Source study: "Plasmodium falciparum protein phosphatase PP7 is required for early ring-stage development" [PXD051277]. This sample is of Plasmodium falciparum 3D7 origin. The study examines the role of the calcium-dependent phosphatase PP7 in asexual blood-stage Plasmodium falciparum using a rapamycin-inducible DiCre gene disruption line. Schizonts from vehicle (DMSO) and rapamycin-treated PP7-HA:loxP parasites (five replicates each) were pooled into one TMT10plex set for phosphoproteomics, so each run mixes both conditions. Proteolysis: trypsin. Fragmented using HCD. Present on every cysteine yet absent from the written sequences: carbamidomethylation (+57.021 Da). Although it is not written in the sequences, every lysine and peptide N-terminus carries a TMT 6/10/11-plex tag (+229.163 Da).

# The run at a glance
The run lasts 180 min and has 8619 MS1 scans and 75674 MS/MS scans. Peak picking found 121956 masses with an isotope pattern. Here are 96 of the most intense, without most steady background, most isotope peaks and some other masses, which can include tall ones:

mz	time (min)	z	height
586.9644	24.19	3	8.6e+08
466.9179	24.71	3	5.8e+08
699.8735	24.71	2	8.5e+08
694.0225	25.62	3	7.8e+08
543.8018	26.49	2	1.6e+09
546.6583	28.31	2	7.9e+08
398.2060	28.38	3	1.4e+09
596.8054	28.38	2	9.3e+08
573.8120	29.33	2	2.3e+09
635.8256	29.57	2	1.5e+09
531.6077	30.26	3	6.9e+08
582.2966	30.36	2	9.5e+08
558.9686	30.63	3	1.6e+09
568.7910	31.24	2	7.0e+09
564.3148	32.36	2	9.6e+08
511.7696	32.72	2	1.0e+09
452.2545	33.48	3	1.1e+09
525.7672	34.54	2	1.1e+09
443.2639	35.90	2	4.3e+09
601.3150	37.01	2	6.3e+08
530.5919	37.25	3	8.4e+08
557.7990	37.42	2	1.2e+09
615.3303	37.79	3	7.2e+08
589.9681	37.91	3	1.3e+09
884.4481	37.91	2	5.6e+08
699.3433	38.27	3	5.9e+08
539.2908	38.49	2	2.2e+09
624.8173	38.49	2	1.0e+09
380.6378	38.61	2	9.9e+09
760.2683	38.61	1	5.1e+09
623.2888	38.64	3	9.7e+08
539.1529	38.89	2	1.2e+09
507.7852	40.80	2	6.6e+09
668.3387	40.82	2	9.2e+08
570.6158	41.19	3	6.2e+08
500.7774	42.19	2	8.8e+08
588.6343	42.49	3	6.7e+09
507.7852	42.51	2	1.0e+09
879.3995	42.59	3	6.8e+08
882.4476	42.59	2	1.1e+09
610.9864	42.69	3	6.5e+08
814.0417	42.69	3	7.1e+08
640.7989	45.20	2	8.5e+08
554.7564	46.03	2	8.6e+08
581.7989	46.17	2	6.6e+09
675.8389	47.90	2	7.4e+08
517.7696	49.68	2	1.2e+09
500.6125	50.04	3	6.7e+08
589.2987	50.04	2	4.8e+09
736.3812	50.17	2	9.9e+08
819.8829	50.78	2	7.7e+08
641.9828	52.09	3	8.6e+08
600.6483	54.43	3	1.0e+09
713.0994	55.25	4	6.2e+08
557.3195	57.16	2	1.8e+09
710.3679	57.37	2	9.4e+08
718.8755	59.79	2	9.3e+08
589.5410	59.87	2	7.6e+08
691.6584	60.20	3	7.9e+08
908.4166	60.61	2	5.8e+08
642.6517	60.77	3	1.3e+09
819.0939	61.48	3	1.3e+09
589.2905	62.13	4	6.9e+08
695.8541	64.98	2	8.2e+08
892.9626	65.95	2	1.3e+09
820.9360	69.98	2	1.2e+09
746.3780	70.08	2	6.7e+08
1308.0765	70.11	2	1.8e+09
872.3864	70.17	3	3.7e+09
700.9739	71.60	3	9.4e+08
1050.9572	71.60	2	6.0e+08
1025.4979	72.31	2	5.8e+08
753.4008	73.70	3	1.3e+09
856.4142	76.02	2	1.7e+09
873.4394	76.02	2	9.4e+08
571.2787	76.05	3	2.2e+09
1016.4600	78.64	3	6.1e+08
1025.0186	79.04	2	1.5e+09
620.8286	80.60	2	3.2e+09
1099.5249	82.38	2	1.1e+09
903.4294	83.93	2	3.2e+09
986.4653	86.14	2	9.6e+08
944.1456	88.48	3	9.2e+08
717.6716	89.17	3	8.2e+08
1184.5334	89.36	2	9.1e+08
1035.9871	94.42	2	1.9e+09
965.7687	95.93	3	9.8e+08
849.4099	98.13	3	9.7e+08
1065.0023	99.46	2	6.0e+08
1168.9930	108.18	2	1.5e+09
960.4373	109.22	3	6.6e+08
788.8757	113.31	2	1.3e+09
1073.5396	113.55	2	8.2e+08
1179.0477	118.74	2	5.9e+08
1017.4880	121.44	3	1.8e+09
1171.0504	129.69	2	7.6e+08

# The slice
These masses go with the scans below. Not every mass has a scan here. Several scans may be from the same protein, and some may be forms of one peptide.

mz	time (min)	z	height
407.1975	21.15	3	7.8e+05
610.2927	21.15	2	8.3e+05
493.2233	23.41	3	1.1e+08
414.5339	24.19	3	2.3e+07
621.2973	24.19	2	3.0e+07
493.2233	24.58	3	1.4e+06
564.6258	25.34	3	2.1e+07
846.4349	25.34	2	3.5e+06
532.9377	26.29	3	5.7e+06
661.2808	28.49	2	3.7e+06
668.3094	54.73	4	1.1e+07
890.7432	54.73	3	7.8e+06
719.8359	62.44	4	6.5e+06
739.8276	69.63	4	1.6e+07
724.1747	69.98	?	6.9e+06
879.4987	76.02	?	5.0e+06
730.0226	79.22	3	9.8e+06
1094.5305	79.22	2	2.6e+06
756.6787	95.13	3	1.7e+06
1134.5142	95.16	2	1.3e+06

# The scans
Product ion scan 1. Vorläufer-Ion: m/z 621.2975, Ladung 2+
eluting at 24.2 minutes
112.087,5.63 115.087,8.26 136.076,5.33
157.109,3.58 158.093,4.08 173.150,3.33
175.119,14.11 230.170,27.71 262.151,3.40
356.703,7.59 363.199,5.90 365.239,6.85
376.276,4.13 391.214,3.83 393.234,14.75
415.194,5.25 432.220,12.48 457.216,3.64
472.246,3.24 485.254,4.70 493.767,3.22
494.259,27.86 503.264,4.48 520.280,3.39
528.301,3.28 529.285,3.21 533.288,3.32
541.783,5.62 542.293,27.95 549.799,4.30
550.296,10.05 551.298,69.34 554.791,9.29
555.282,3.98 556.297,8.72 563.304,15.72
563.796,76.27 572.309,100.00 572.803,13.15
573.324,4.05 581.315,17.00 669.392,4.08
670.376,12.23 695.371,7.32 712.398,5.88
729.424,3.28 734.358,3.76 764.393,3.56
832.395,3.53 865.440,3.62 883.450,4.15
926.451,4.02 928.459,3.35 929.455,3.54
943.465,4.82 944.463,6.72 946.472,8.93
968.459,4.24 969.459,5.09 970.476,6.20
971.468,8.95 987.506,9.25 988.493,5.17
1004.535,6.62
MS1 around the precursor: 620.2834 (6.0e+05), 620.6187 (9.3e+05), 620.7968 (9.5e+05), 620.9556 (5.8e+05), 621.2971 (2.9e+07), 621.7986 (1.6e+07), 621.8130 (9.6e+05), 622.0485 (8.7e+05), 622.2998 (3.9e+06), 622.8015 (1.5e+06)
Ion assignments: 175.119: y1 | 262.151: y2 | 363.199: y3 | 393.234: b1 | 556.297: b2 | 712.398: b3 | 157.109: y1-H2O | 158.093: y1-NH3 | 432.220: y4-H3PO4 | 695.371: b3-NH3 | 391.214: b4-H3PO4++ | 485.254: b6-H3PO4++ | 365.239: a1 | 528.301: a2 | 572.309: precursor-H3PO4++ | 112.087: imm. R-NH3 | 136.076: imm. Y | 230.170: intact tag
Proposed peptide: YYRS[+79.9663]TSR
Conf.: 95%
Next best: none
From: Serine/arginine-rich splicing factor 12 (PF3D7_0503300, Q8I468)

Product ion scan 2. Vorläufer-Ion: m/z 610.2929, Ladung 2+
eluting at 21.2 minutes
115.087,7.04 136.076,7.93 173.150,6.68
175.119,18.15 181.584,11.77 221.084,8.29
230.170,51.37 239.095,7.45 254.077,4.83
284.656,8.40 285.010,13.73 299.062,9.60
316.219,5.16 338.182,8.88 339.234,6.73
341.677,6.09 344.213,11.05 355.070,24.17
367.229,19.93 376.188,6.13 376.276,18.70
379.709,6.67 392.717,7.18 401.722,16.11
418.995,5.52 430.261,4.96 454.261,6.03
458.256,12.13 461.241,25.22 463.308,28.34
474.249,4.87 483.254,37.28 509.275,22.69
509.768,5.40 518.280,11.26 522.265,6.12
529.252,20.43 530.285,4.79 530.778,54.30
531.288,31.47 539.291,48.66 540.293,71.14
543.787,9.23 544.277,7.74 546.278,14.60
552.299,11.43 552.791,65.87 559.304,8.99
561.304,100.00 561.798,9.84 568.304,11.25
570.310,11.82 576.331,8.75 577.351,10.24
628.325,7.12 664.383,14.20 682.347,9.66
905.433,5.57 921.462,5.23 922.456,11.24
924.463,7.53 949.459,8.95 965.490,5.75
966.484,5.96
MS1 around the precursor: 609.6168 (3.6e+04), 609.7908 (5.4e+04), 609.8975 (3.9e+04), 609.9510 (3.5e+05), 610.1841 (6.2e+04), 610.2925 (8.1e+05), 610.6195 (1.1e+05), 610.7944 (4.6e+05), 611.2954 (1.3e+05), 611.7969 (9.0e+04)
Ion assignments: 175.119: y1 | 338.182: y2 | 344.213: b1 | 458.256: b2 | 559.304: b3 | 628.325: b4-H3PO4 | 392.717: b5-H3PO4++ | 474.249: b6-H3PO4++ | 316.219: a1 | 430.261: a2 | 561.304: precursor-H3PO4++ | 136.076: imm. Y | 230.170: intact tag
Proposed peptide: NNTS[+79.9663]RYR
Conf.: 85%
Next best: NNTSRY[+79.9663]R, probability 5%
From: Serine/arginine-rich splicing factor 12 (PF3D7_0503300, Q8I468)

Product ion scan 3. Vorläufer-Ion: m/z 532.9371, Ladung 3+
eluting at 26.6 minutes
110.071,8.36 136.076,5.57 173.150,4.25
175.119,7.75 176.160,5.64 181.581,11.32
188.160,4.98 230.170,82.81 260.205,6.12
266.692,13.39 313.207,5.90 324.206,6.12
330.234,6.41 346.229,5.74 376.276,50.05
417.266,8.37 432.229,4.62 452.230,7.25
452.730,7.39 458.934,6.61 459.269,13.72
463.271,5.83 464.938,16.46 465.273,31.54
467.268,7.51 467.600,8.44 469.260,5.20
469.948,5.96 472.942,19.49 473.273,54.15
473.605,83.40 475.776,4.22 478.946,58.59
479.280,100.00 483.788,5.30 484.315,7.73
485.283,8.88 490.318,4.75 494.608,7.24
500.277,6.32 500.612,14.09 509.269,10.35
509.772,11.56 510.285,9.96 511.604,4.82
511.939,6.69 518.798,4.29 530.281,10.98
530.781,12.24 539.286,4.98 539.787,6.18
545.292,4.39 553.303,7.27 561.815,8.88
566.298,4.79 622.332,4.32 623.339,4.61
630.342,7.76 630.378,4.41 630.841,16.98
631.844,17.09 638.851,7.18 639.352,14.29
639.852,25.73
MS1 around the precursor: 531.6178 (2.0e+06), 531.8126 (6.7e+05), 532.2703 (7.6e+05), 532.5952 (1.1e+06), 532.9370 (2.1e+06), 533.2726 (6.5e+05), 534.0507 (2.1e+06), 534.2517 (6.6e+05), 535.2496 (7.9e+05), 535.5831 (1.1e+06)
Ion assignments: 376.276: y1 | 266.692: y2++ | 324.206: y3++ | 483.788: y5++ | 630.378: y3-NH3 | 561.815: y7-H3PO4++ | 500.277: precursor-H3PO4+++ | 511.604: precursor-CH4SO+++ | 136.076: imm. Y | 230.170: intact tag | 511.939: precursor-CH4SO+++ isotope
Proposed peptide: M[+15.9949]SS[+79.9663]YRDRK
Conf.: 45%
Next best: M[+15.9949]S[+79.9663]SYRDRK, probability 40%
From: Serine/arginine-rich splicing factor 12 (PF3D7_0503300, Q8I468)

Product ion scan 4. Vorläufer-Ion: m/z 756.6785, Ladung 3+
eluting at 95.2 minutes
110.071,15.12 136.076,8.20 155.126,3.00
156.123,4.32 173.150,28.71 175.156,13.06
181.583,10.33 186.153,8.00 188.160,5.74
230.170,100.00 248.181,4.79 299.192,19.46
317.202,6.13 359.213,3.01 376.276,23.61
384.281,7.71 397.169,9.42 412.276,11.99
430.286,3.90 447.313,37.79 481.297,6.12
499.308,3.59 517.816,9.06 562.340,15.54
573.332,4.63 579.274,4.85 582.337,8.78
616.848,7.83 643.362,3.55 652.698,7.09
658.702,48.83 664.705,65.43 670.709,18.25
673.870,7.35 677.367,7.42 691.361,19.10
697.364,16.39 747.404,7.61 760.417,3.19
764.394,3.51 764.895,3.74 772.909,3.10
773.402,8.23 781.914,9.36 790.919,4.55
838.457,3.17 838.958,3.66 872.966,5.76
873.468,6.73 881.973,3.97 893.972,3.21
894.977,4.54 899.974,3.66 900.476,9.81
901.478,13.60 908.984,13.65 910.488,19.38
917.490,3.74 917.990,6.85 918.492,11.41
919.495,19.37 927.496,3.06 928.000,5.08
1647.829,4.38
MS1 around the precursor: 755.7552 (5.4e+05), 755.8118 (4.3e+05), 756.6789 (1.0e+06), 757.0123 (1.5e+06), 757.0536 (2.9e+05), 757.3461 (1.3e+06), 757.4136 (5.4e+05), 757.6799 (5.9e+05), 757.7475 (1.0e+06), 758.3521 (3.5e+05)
Ion assignments: 376.276: y1 | 447.313: y2 | 562.340: y3 | 677.367: y4 | 517.816: y5++ | 582.337: y6++ | 397.169: b1 | 430.286: y2-NH3 | 573.332: y6-H2O++ | 616.848: y7-H3PO4++ | 673.870: y8-H3PO4++ | 747.404: y9-H3PO4++ | 412.276: b2-H3PO4 | 579.274: b3-H3PO4 | 230.170: intact tag
Proposed peptide: S[+79.9663]IS[+79.9663]FNS[+79.9663]EKDDAK
Conf.: 95%
Next best: none
From: Serine/arginine-rich splicing factor 12 (PF3D7_0503300, Q8I468)

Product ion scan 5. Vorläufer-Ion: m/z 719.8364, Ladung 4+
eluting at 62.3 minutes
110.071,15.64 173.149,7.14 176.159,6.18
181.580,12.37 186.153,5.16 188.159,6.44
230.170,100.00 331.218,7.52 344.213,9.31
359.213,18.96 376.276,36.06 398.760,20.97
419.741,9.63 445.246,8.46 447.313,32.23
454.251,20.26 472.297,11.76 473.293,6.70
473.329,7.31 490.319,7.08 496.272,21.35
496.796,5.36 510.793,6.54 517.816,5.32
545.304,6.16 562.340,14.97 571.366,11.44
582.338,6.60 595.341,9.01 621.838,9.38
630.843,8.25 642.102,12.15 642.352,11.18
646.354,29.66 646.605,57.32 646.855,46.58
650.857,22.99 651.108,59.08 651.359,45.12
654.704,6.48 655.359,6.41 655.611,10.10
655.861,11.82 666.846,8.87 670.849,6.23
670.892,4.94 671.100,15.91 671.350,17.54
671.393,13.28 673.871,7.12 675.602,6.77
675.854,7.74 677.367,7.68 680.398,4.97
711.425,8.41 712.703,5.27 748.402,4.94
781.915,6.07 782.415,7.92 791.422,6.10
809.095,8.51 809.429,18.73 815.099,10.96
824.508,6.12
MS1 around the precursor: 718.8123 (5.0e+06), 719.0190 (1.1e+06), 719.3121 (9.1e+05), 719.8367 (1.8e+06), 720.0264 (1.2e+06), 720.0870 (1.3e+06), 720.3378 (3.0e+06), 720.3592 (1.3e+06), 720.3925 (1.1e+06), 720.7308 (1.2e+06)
Compared with scan 4, this peptide measures about 608.30 Da heavier. The peaks in common include that scan's y1, y2, y3, y4, y5++ and y6++.
Ion assignments: 376.276: y1 | 447.313: y2 | 562.340: y3 | 677.367: y4 | 517.816: y5++ | 582.338: y6++ | 359.213: b1 | 496.272: b2 | 595.341: b3 | 419.741: b5++ | 673.871: y8-H3PO4++ | 454.251: b6-H3PO4++ | 510.793: b7-H3PO4++ | 331.218: a1 | 110.071: imm. H | 230.170: intact tag
Proposed peptide: EHVSRS[+79.9663]IS[+79.9663]FNS[+79.9663]EKDDAK
Conf.: 90%
Next best: EHVS[+79.9663]RSIS[+79.9663]FNS[+79.9663]EKDDAK, probability 10%
From: Serine/arginine-rich splicing factor 12 (PF3D7_0503300, Q8I468)

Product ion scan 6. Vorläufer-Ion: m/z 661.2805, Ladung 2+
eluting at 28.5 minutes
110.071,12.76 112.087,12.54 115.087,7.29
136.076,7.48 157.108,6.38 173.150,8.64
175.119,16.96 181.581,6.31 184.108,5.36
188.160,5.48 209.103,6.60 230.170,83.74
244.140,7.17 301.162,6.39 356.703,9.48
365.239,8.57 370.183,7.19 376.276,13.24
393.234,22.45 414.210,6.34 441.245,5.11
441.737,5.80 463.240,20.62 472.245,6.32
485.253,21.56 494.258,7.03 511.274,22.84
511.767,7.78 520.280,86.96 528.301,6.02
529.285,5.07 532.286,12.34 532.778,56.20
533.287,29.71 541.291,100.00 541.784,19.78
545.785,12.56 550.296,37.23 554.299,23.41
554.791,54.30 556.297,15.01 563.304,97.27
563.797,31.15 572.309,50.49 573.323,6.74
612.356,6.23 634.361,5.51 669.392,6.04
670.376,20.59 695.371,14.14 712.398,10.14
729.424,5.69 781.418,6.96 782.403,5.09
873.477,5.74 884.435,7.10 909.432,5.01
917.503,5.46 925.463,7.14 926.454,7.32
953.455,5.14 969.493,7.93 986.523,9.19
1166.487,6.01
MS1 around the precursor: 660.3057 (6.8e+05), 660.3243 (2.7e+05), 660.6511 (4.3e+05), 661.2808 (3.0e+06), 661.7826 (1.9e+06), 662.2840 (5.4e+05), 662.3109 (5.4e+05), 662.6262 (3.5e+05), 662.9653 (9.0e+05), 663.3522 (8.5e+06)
Compared with scan 1, the neutral mass is about 79.97 Da heavier. The peaks in common include that scan's b1, b2, b3 and y1.
Ion assignments: 175.119: y1 | 393.234: b1 | 556.297: b2 | 712.398: b3 | 157.108: y1-H2O | 244.140: y2-H3PO4 | 695.371: b3-NH3 | 781.418: b4-H2O | 782.403: b4-NH3 | 441.737: b5-H3PO4++ | 365.239: a1 | 528.301: a2 | 112.087: imm. R-NH3 | 136.076: imm. Y | 230.170: intact tag
Proposed peptide: YYRST[+79.9663]S[+79.9663]R
Conf.: 75%
Next best: YYRS[+79.9663]TS[+79.9663]R, probability 15%
From: Serine/arginine-rich splicing factor 12 (PF3D7_0503300, Q8I468)

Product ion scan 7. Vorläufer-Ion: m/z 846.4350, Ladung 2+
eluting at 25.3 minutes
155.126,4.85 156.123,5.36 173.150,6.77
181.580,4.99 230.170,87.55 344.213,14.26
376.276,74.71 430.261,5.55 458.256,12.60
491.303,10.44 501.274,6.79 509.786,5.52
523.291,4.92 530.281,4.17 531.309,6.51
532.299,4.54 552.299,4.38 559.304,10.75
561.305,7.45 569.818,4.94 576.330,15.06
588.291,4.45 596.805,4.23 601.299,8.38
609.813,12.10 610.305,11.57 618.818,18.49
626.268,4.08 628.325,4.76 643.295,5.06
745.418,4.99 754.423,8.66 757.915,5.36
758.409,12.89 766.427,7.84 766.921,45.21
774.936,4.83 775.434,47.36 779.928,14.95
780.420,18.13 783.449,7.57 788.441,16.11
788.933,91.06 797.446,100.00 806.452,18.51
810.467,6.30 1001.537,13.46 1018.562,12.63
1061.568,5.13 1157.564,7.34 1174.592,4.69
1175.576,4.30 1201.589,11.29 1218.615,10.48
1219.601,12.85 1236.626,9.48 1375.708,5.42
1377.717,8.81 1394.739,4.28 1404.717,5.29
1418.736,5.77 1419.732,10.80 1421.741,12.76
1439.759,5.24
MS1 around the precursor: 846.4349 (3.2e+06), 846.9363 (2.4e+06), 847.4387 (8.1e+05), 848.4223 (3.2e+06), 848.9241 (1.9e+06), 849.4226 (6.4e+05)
Against scan 2, the neutral mass is about 472.28 Da heavier. The peaks in common include that scan's b1, b2 and b3. Shifted by that mass: scan 2's y2 to 810.467 (y4 here).
Ion assignments: 376.276: y1 | 491.303: y2 | 810.467: y4 | 344.213: b1 | 458.256: b2 | 559.304: b3 | 628.325: b4-H3PO4 | 552.299: b7-H3PO4++ | 1218.615: b8-H3PO4 | 609.813: b8-H3PO4++ | 430.261: a2 | 531.309: a3 | 797.446: precursor-H3PO4++ | 230.170: intact tag
Proposed peptide: NNTS[+79.9663]RYRDK
Conf.: 95%
Next best: none
From: Serine/arginine-rich splicing factor 12 (PF3D7_0503300, Q8I468)

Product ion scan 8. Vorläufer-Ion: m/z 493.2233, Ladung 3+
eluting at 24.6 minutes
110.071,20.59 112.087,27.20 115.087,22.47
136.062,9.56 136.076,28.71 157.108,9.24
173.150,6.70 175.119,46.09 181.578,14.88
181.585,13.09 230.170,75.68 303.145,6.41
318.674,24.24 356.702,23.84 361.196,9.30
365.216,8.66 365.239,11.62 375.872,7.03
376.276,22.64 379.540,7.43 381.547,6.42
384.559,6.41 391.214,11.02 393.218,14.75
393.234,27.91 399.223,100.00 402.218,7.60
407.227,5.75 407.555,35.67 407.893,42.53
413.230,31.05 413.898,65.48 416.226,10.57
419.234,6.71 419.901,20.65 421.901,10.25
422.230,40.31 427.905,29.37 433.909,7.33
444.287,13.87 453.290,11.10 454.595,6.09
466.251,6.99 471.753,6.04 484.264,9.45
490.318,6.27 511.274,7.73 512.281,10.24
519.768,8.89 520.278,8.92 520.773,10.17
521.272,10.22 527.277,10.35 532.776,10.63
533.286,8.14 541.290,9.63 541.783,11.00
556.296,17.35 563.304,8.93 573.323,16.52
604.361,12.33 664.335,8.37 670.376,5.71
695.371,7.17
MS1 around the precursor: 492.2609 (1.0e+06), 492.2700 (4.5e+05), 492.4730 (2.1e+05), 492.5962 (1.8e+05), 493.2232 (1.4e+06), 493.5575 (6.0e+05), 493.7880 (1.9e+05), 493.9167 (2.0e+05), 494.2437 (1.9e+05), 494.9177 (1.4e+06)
Compared with scan 1, this peptide measures about 236.07 Da heavier. Shared peaks include scan 1's b1, b2 and y1.
Ion assignments: 175.119: y1 | 393.234: b1 | 556.296: b2 | 356.702: b3++ | 157.108: y1-H2O | 695.371: b3-NH3 | 391.214: b4-H3PO4++ | 365.239: a1 | 112.087: imm. R-NH3 | 136.076: imm. Y | 230.170: intact tag
Proposed peptide: YYRS[+79.9663]TS[+79.9663]RR
Conf.: 55%
Next best: YYRS[+79.9663]T[+79.9663]SRR, probability 25%; YYRST[+79.9663]S[+79.9663]RR, probability 15%
From: Serine/arginine-rich splicing factor 12 (PF3D7_0503300, Q8I468)

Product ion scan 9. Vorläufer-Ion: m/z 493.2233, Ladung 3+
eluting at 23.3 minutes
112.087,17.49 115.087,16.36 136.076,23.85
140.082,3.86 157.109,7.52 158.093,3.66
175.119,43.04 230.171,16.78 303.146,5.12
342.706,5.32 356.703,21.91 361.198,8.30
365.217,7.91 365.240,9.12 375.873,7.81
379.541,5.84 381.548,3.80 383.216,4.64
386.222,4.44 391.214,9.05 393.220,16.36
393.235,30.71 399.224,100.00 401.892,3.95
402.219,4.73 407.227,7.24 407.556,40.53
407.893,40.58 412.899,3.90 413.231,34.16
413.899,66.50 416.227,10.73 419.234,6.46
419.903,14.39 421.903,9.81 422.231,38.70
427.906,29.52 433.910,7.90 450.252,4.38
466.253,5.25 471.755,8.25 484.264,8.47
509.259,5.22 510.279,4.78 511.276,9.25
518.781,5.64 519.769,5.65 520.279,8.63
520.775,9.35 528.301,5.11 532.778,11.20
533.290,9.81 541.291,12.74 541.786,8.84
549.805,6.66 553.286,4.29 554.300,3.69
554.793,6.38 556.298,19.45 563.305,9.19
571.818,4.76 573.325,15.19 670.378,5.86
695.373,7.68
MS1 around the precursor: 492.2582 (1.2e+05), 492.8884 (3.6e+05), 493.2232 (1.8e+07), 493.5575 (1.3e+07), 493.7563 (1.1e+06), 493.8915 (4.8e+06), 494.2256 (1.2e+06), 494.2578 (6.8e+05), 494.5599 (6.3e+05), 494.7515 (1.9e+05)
Relative to scan 1, this peptide measures about 236.07 Da heavier. Shared peaks include scan 1's b1, b2 and y1.
Ion assignments: 175.119: y1 | 393.235: b1 | 556.298: b2 | 356.703: b3++ | 157.109: y1-H2O | 158.093: y1-NH3 | 695.373: b3-NH3 | 391.214: b4-H3PO4++ | 365.240: a1 | 528.301: a2 | 112.087: imm. R-NH3 | 136.076: imm. Y | 230.171: intact tag
Proposed peptide: YYRS[+79.9663]TS[+79.9663]RR
Conf.: 55%
Next best: YYRS[+79.9663]T[+79.9663]SRR, probability 25%; YYRST[+79.9663]S[+79.9663]RR, probability 15%
From: Serine/arginine-rich splicing factor 12 (PF3D7_0503300, Q8I468)

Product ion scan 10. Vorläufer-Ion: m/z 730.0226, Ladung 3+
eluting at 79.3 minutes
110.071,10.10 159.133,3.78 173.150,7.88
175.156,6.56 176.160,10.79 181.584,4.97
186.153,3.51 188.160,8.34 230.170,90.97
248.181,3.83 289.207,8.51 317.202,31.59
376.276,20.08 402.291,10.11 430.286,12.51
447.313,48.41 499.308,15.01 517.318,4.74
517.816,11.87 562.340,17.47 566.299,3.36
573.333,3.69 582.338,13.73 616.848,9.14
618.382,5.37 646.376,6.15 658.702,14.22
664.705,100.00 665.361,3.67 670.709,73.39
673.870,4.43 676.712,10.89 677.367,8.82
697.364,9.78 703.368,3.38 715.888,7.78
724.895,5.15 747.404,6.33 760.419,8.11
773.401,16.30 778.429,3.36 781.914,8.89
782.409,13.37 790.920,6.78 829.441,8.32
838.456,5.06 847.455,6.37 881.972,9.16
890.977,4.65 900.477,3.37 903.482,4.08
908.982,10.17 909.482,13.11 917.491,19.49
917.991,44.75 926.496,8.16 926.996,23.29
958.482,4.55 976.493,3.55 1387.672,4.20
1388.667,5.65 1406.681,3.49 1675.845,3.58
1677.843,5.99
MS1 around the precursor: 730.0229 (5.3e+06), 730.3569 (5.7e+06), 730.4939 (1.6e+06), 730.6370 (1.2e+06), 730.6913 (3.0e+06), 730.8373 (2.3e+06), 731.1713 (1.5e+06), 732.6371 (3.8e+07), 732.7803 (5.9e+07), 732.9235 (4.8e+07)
Relative to scan 4, this peptide measures about 79.97 Da lighter. The peaks in common include that scan's y1, y2, y3, y4, y5++ and y6++. Shifted by that mass: that scan's b1 to 317.202.
Ion assignments: 376.276: y1 | 447.313: y2 | 562.340: y3 | 677.367: y4 | 517.816: y5++ | 582.338: y6++ | 317.202: b1 | 430.286: b2 | 573.333: y6-H2O++ | 616.848: y7-H3PO4++ | 673.870: y8-H3PO4++ | 747.404: y9-H3PO4++ | 499.308: b3-H3PO4 | 646.376: b4-H3PO4 | 760.419: b5-H3PO4 | 289.207: a1 | 402.291: a2 | 697.364: precursor-H3PO4+++ | 230.170: intact tag
Proposed peptide: SIS[+79.9663]FNS[+79.9663]EKDDAK
Conf.: 99%
Next best: none
From: Serine/arginine-rich splicing factor 12 (PF3D7_0503300, Q8I468)

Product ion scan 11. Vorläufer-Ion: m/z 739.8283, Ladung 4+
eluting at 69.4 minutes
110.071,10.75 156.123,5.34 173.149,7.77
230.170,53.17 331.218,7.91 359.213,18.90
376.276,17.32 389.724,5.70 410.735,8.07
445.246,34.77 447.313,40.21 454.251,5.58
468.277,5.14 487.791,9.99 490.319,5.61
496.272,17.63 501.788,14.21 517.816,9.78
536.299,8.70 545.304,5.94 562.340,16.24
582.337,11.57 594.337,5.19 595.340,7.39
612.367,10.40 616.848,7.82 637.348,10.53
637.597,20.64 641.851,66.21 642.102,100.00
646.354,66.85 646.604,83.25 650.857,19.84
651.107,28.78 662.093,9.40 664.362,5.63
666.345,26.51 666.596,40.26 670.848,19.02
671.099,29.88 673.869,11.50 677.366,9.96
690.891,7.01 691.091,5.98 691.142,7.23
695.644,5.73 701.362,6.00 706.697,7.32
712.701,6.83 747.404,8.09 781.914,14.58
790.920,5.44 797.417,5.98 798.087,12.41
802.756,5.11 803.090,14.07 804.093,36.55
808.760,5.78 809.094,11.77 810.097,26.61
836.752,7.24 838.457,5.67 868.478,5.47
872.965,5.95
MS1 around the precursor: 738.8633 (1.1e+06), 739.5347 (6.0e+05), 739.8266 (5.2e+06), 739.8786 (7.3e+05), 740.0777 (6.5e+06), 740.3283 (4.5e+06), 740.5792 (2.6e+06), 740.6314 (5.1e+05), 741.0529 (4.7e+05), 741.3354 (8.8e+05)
Against scan 5, this peptide measures about 79.97 Da heavier. Shared peaks include scan 5's b2, b3, y1, y2, y3, y4, y5++ and y6++.
Ion assignments: 376.276: y1 | 447.313: y2 | 562.340: y3 | 677.366: y4 | 517.816: y5++ | 582.337: y6++ | 359.213: b1 | 496.272: b2 | 595.340: b3 | 616.848: y7-H3PO4++ | 673.869: y8-H3PO4++ | 747.404: y9-H3PO4++ | 664.362: b4-H3PO4 | 410.735: b5-H3PO4++ | 331.218: a1 | 468.277: a2 | 110.071: imm. H | 230.170: intact tag
Proposed peptide: EHVS[+79.9663]RS[+79.9663]IS[+79.9663]FNS[+79.9663]EKDDAK
Conf.: 95%
Next best: none
From: Serine/arginine-rich splicing factor 12 (PF3D7_0503300, Q8I468)

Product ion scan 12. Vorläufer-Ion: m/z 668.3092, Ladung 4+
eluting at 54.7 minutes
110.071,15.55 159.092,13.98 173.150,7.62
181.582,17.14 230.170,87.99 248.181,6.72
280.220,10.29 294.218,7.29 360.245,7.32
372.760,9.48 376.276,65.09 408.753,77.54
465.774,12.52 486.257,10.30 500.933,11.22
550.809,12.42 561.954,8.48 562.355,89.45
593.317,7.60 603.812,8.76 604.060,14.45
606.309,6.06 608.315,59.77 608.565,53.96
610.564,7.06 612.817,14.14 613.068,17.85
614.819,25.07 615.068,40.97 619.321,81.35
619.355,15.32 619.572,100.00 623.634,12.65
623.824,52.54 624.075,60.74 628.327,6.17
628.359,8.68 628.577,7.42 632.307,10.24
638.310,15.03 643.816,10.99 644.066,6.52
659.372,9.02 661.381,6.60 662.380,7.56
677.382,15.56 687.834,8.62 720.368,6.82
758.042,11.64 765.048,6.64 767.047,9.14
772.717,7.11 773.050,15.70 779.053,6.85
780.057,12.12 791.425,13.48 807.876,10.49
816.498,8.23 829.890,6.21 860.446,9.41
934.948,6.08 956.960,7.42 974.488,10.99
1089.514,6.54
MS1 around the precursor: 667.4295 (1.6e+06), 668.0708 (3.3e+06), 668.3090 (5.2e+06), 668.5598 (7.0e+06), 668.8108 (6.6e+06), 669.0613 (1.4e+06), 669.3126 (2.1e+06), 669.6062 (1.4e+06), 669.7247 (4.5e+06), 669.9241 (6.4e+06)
Ion assignments: 376.276: y1 | 562.355: y2 | 677.382: y3 | 791.425: y4 | 294.218: b1++ | 816.498: b3 | 408.753: b3++ | 465.774: b4++ | 659.372: y3-H2O | 860.446: y5-H3PO4 | 974.488: y6-H3PO4 | 1089.514: y7-H3PO4 | 687.834: y9-H3PO4++ | 550.809: b6-H3PO4++ | 643.816: precursor-H3PO4++++ | 159.092: imm. W | 230.170: intact tag | 644.066: precursor-H3PO4++++ isotope
Proposed peptide: KNDNTS[+79.9663]ERDNS[+79.9663]NDWK
Conf.: 85%
Next best: KNDNT[+79.9663]SERDNS[+79.9663]NDWK, probability 10%
From: Serine/arginine-rich splicing factor 12 (PF3D7_0503300, Q8I468)

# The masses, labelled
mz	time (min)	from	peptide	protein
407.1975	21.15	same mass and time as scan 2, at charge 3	NNTS[+79.9663]RYR (site uncertain)	Serine/arginine-rich splicing factor 12 (Q8I468)
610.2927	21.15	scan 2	NNTS[+79.9663]RYR (site uncertain)	Serine/arginine-rich splicing factor 12 (Q8I468)
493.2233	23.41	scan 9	YYRS[+79.9663]TS[+79.9663]RR (site uncertain)	Serine/arginine-rich splicing factor 12 (Q8I468)
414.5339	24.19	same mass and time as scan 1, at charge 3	YYRS[+79.9663]TSR	Serine/arginine-rich splicing factor 12 (Q8I468)
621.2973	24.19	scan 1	YYRS[+79.9663]TSR	Serine/arginine-rich splicing factor 12 (Q8I468)
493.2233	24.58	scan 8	YYRS[+79.9663]TS[+79.9663]RR (site uncertain)	Serine/arginine-rich splicing factor 12 (Q8I468)
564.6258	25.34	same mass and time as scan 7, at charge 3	NNTS[+79.9663]RYRDK	Serine/arginine-rich splicing factor 12 (Q8I468)
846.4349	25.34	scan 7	NNTS[+79.9663]RYRDK	Serine/arginine-rich splicing factor 12 (Q8I468)
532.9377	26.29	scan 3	M[+15.9949]SS[+79.9663]YRDRK (site uncertain)	Serine/arginine-rich splicing factor 12 (Q8I468)
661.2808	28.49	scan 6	YYRST[+79.9663]S[+79.9663]R (site uncertain)	Serine/arginine-rich splicing factor 12 (Q8I468)
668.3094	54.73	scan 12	KNDNTS[+79.9663]ERDNS[+79.9663]NDWK (site uncertain)	Serine/arginine-rich splicing factor 12 (Q8I468)
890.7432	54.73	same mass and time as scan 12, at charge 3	KNDNTS[+79.9663]ERDNS[+79.9663]NDWK (site uncertain)	Serine/arginine-rich splicing factor 12 (Q8I468)
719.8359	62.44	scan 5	EHVSRS[+79.9663]IS[+79.9663]FNS[+79.9663]EKDDAK (site uncertain)	Serine/arginine-rich splicing factor 12 (Q8I468)
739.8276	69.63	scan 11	EHVS[+79.9663]RS[+79.9663]IS[+79.9663]FNS[+79.9663]EKDDAK	Serine/arginine-rich splicing factor 12 (Q8I468)
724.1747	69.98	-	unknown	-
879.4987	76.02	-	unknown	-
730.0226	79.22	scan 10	SIS[+79.9663]FNS[+79.9663]EKDDAK	Serine/arginine-rich splicing factor 12 (Q8I468)
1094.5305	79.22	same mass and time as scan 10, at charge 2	SIS[+79.9663]FNS[+79.9663]EKDDAK	Serine/arginine-rich splicing factor 12 (Q8I468)
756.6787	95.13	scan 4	S[+79.9663]IS[+79.9663]FNS[+79.9663]EKDDAK	Serine/arginine-rich splicing factor 12 (Q8I468)
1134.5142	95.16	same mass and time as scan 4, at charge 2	S[+79.9663]IS[+79.9663]FNS[+79.9663]EKDDAK	Serine/arginine-rich splicing factor 12 (Q8I468)

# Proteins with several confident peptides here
- Scans 1, 2, 3, 4, 5, 6, 7, 8, 9, 10, 11 and 12: 8 peptides of Serine/arginine-rich splicing factor 12 (PF3D7_0503300, Q8I468). These scans cover residues 156-163, 191-199, 205-212, 248-264 and 266-280 of its 308 residues.